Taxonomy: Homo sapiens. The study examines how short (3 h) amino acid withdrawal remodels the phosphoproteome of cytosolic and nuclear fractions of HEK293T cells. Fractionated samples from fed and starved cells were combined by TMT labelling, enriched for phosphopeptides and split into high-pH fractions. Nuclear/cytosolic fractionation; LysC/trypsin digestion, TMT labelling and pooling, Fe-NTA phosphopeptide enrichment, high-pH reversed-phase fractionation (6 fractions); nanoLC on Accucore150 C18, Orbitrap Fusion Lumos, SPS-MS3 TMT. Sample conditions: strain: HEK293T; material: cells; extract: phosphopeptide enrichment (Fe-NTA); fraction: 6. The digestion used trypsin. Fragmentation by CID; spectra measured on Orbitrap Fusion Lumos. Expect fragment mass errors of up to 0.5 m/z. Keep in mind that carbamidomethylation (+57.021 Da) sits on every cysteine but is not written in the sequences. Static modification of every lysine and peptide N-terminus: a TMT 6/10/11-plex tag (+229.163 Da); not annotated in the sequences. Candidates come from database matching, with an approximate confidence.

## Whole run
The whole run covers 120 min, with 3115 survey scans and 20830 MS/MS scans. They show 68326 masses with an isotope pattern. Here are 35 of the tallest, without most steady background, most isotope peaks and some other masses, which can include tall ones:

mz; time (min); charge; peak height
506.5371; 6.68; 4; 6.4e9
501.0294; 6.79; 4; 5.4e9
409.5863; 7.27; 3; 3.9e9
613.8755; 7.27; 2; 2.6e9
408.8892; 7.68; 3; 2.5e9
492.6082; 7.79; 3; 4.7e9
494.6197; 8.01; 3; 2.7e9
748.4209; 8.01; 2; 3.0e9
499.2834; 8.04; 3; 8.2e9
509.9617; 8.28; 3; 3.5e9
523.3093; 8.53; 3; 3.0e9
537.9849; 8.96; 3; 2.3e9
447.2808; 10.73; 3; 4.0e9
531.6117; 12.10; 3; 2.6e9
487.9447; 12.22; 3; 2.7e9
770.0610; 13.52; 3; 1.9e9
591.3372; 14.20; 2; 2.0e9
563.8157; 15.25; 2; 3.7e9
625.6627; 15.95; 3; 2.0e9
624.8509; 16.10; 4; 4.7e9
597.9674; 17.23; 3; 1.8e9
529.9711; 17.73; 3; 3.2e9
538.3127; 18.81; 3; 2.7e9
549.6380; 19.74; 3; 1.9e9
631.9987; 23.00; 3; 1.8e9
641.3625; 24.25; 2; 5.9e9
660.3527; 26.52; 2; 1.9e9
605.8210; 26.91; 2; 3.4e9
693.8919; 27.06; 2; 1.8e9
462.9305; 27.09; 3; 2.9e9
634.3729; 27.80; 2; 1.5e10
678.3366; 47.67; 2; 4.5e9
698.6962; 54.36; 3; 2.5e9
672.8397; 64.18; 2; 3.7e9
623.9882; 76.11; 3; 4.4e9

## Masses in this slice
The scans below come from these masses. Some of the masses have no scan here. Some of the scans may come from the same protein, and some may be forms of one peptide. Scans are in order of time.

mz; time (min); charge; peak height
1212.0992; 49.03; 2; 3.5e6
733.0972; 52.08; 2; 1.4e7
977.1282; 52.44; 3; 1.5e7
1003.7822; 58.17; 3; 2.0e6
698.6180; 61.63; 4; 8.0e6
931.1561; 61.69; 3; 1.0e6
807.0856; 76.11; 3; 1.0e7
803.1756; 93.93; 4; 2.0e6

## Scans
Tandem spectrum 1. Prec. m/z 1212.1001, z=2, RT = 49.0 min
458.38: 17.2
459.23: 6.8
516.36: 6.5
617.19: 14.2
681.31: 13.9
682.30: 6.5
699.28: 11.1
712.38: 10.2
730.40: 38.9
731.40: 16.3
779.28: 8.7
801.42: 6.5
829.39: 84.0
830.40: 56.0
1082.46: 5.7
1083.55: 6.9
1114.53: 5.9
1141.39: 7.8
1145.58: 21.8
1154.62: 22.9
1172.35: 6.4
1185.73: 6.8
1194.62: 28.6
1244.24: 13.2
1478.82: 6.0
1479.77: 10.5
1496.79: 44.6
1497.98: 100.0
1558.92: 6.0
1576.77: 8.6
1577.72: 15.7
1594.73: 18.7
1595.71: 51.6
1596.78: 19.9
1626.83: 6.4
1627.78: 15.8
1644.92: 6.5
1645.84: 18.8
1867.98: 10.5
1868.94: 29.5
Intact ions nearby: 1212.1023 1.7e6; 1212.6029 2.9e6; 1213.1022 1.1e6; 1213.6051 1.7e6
Best candidate: GAASTLVPGVSETSASPGS(ph)PSVR
P(correct): 80%
Could also be: something else (prob. 20%)
From: Helicase SRCAP (SRCAP, Q6ZRS2), if the peptide is right
Peak annotations: {"458.38": "y4", "779.28": "y7 +PGS(ph)", "1497.98": "y15", "1594.73": "y16 +P", "516.36": "b4", "617.19": "b5 +T", "730.40": "b6 +L", "829.39": "b7 +V", "1082.46": "b10 +PGV", "1644.92": "b16", "681.31": "y7-H3PO4", "1496.79": "y16-H3PO4", "1576.77": "y16-H2O", "1577.72": "y16-NH3", "1595.71": "y17-H3PO4", "712.38": "b6-H2O", "1626.83": "b16-H2O", "1867.98": "b19-H3PO4", "801.42": "a7", "459.23": "y4 isotope", "731.40": "b6 isotope", "830.40": "b7 isotope", "1596.78": "y17-H3PO4 isotope"}

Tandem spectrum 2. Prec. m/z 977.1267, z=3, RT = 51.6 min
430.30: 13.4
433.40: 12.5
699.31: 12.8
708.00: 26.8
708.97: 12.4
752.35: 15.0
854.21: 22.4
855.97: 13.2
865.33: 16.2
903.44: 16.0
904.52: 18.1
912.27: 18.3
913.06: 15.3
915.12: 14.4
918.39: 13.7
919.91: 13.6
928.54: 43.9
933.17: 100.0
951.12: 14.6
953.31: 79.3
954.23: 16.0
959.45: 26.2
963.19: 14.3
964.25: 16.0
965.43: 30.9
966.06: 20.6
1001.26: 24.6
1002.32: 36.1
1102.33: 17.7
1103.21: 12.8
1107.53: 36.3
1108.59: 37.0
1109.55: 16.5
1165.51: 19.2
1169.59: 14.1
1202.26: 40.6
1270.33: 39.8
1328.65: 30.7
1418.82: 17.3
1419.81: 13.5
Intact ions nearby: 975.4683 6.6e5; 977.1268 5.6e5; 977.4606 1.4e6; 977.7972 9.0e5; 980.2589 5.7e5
Best candidate: SLPPQLLEGPSS(ph)PSQTPSSHDSDTR
P(correct): 55%
Could also be: SLPPQLLEGPS(ph)SPSQTPSSHDSDTR (prob. 10%); SLPPQLLEGPSSPSQT(ph)PSSHDSDTR (prob. 10%); SLPPQLLEGPSSPS(ph)QTPSSHDSDTR (prob. 10%); something else (prob. 15%)
From: Helicase SRCAP (SRCAP, Q6ZRS2)
Peak annotations under the best match: {"1001.26": "y9", "1102.33": "y10 +T", "708.00": "y13^2 +PSQ", "912.27": "y17^2", "1202.26": "y22^2", "430.30": "b2 +SL", "752.35": "b5 +PPQ", "1107.53": "b8 +LLE", "965.43": "b16^2", "1270.33": "b22^2", "865.33": "b6 or b15-H3PO4^2", "1103.21": "y10 isotope"}

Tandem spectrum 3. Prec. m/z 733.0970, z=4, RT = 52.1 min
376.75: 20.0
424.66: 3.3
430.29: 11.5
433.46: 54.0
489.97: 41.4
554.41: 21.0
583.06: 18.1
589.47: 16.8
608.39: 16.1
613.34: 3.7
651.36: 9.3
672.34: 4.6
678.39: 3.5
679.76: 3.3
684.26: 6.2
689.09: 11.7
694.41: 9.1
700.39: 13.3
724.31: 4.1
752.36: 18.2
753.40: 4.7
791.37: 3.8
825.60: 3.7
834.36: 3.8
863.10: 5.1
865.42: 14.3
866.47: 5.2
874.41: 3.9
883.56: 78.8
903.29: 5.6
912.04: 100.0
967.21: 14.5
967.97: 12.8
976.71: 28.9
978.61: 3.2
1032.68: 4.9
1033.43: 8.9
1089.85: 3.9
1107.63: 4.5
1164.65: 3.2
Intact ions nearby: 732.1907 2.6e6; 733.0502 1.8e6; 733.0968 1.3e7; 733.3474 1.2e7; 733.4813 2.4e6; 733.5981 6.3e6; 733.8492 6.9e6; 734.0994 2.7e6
Best candidate: SLPPQLLEGPSSPSQTPSSHDS(ph)DTR
P(correct): 25%
Could also be: SLPPQLLEGPSSPSQT(ph)PSSHDSDTR (prob. 20%); SLPPQLLEGPSSPSQTPSS(ph)HDSDTR (prob. 15%); SLPPQLLEGPSSPSQTPSSHDSDT(ph)R (prob. 10%); something else (prob. 30%)
From: Helicase SRCAP (SRCAP, Q6ZRS2), if the peptide is right
Peak annotations under the best match: {"791.37": "y14^2", "883.56": "y16^2 +PS", "589.47": "y16^3", "912.04": "y17^2 +G", "608.39": "y17^3", "976.71": "y18^2 +E", "651.36": "y18^3", "689.09": "y19^3 +L", "430.29": "b2 +SL", "752.36": "b5 +PPQ", "376.75": "b5^2", "865.42": "b6 +L", "433.46": "b6^2", "978.61": "b7 +L", "489.97": "b7^2", "1107.63": "b8 +E", "554.41": "b8^2", "1164.65": "b9 +G", "863.10": "y17-H3PO4^2", "967.21": "y8-NH3 or y18-H2O^2", "753.40": "b5 isotope", "866.47": "b6 isotope"}

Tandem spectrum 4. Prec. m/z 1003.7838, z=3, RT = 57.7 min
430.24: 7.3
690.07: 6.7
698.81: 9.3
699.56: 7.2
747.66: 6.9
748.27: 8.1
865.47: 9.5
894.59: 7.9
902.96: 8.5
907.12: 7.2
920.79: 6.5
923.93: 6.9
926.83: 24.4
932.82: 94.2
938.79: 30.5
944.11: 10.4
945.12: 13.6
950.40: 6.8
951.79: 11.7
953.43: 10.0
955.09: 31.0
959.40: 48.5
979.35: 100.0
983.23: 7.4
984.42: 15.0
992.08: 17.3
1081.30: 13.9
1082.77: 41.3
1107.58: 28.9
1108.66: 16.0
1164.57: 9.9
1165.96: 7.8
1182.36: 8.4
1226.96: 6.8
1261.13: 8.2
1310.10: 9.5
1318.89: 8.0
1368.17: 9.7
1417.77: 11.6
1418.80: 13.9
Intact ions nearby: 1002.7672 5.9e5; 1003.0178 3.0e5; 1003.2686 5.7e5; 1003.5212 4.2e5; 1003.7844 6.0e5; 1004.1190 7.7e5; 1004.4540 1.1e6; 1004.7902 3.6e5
Best candidate: SLPPQLLEGPSS(ph)PSQTPSSHDS(ph)DTR
P(correct): 25%
Could also be: SLPPQLLEGPSS(ph)PSQTPSS(ph)HDSDTR (prob. 15%); SLPPQLLEGPSS(ph)PSQTPS(ph)SHDSDTR (prob. 10%); SLPPQLLEGPSS(ph)PSQTPSSHDSDT(ph)R (prob. 5%); something else (prob. 45%)
From: Helicase SRCAP (SRCAP, Q6ZRS2), if the peptide is right
Peak annotations under the best match: {"984.42": "y8", "1081.30": "y9 +P", "1182.36": "y10 +T", "748.27": "y13^2 +PSQ", "951.79": "y17^2", "430.24": "b2 +SL", "865.47": "b6", "1107.58": "b8 +LE", "1164.57": "b9 +G", "1226.96": "b21^2", "1310.10": "b22^2 +S(ph)", "983.23": "y9-H3PO4", "698.81": "y13-H3PO4^2", "902.96": "y17-H3PO4^2", "1261.13": "b22-H3PO4^2", "1318.89": "b23-H3PO4^2", "1417.77": "b12-H3PO4 or b24^2", "1108.66": "b8 isotope"}

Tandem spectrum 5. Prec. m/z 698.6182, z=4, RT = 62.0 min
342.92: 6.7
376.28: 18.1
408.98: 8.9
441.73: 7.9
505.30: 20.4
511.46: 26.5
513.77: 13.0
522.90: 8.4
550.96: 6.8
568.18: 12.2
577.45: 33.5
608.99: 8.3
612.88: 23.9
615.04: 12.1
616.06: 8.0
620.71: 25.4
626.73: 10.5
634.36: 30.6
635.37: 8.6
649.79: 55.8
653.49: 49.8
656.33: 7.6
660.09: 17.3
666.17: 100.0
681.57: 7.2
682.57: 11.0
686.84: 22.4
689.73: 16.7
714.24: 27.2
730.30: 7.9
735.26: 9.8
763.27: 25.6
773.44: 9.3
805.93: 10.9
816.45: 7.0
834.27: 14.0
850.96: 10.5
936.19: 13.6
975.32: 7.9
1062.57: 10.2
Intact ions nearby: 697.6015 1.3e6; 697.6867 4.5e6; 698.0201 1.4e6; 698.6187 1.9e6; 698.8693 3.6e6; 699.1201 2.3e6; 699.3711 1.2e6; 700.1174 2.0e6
Best candidate: RQPPPPPRS(ph)PFYLDSLEEK
P(correct): 90%
Could also be: RQPPPPPRSPFYLDS(ph)LEEK (prob. 5%)
From: Helicase SRCAP (SRCAP, Q6ZRS2)
Peak annotations under the best match: {"376.28": "y1 +K", "505.30": "y2 +E", "634.36": "y3 +E", "1062.57": "y7", "686.84": "y9^2 +FY", "577.45": "b12^3", "615.04": "b13^3 +L", "682.57": "b15^3 +DS", "763.27": "b17^3 +LE", "612.88": "b9-H3PO4^2", "649.79": "b15-H3PO4^3", "653.49": "b14^3 or b9-NH3^2", "735.26": "y10^2 or b11-H3PO4^2", "635.37": "y3 isotope"}

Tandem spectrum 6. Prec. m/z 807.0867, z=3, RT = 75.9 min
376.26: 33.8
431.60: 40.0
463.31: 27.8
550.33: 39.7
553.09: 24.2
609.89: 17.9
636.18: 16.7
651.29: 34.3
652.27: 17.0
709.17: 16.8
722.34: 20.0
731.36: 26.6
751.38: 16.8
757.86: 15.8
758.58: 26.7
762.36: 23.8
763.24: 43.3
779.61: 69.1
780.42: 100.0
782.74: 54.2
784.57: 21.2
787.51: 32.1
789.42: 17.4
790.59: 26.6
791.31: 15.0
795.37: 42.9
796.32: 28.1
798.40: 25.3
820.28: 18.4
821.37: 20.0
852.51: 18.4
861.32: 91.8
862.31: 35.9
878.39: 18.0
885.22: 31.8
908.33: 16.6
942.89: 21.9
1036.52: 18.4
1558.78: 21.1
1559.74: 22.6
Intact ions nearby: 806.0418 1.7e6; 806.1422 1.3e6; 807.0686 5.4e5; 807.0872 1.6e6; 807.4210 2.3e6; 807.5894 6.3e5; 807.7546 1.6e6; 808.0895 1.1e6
Best candidate: YSDLLSQS(ph)LNQPLTSSK
P(correct): 90%
Could also be: YSDLLS(ph)QSLNQPLTSSK (prob. 10%)
From: Helicase SRCAP (SRCAP, Q6ZRS2)
Peak annotations under the best match: {"376.26": "y1 +K", "463.31": "y2 +S", "550.33": "y3 +S", "651.29": "y4 +T", "861.32": "y6 +PL", "431.60": "y6^2", "821.37": "b5", "908.33": "b6 +S", "1036.52": "b7 +Q", "1558.78": "b11", "885.22": "b13^2 +PL", "751.38": "y12-H3PO4^2", "609.89": "b9-H3PO4^2", "731.36": "b11-H3PO4^2", "779.61": "b12-H3PO4^2 or b11^2", "652.27": "y4 isotope", "862.31": "y6 isotope", "1559.74": "b11 isotope"}

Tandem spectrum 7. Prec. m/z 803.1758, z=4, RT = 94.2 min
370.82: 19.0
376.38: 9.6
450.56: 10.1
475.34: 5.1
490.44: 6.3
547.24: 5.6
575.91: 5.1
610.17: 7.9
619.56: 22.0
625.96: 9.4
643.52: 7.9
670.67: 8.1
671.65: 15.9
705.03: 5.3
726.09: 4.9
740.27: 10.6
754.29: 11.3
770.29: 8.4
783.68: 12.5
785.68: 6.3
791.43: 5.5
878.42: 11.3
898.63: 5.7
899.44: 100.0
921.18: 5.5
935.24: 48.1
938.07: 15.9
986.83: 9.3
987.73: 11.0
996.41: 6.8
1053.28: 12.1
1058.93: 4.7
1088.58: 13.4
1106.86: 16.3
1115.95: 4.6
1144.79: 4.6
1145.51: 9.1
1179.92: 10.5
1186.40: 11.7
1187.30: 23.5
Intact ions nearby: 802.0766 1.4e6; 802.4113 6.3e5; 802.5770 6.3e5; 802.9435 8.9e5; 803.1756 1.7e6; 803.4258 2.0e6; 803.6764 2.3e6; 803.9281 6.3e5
Best candidate: HIELGVTGGGSPEN(deam)GDGALLAIT(ph)PPAVK
P(correct): 90%
From: Helicase SRCAP (SRCAP, Q6ZRS2)
Peak annotations: {"376.38": "y1 +K", "475.34": "y2 +V", "643.52": "y4 +PA", "740.27": "y5 +P", "370.82": "y5^2", "986.83": "y17^2", "1058.93": "y19^2 +GS", "1115.95": "y21^2 +GG", "878.42": "b6", "490.44": "b7^2 +T", "547.24": "b9^2 +GG", "575.91": "b10^2 +G", "619.56": "b11^2 +S", "996.41": "b19^2", "1053.28": "b20^2 +L", "1145.51": "b22^2 +AI", "1186.40": "b23-H3PO4^2", "1088.58": "b21^2 or y8-NH3"}

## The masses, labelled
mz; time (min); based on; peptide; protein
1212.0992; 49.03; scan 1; GAASTLVPGVSETSASPGS(ph)PSVR (uncertain); SRCAP, if the peptide is right
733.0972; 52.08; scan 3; SLPPQLLEGPSSPSQTPSSHDS(ph)DTR (only a guess); SRCAP, if the peptide is right
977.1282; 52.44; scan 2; SLPPQLLEGPSS(ph)PSQTPSSHDSDTR (site uncertain); SRCAP
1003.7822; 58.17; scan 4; SLPPQLLEGPSS(ph)PSQTPSSHDS(ph)DTR (only a guess); SRCAP, if the peptide is right
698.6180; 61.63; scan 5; RQPPPPPRS(ph)PFYLDSLEEK (site uncertain); SRCAP
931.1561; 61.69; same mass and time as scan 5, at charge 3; RQPPPPPRS(ph)PFYLDSLEEK (site uncertain); SRCAP
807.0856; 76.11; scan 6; YSDLLSQS(ph)LNQPLTSSK (site uncertain); SRCAP
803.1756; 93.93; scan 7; HIELGVTGGGSPEN(deam)GDGALLAIT(ph)PPAVK; SRCAP

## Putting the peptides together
- Scans 2, 5, 6 and 7: 4 peptides of Helicase SRCAP (SRCAP, Q6ZRS2). These scans cover residues 243-259, 338-362, 1874-1892 and 2830-2857 of its 3230 residues. Scans 1, 3 and 4 may belong here too.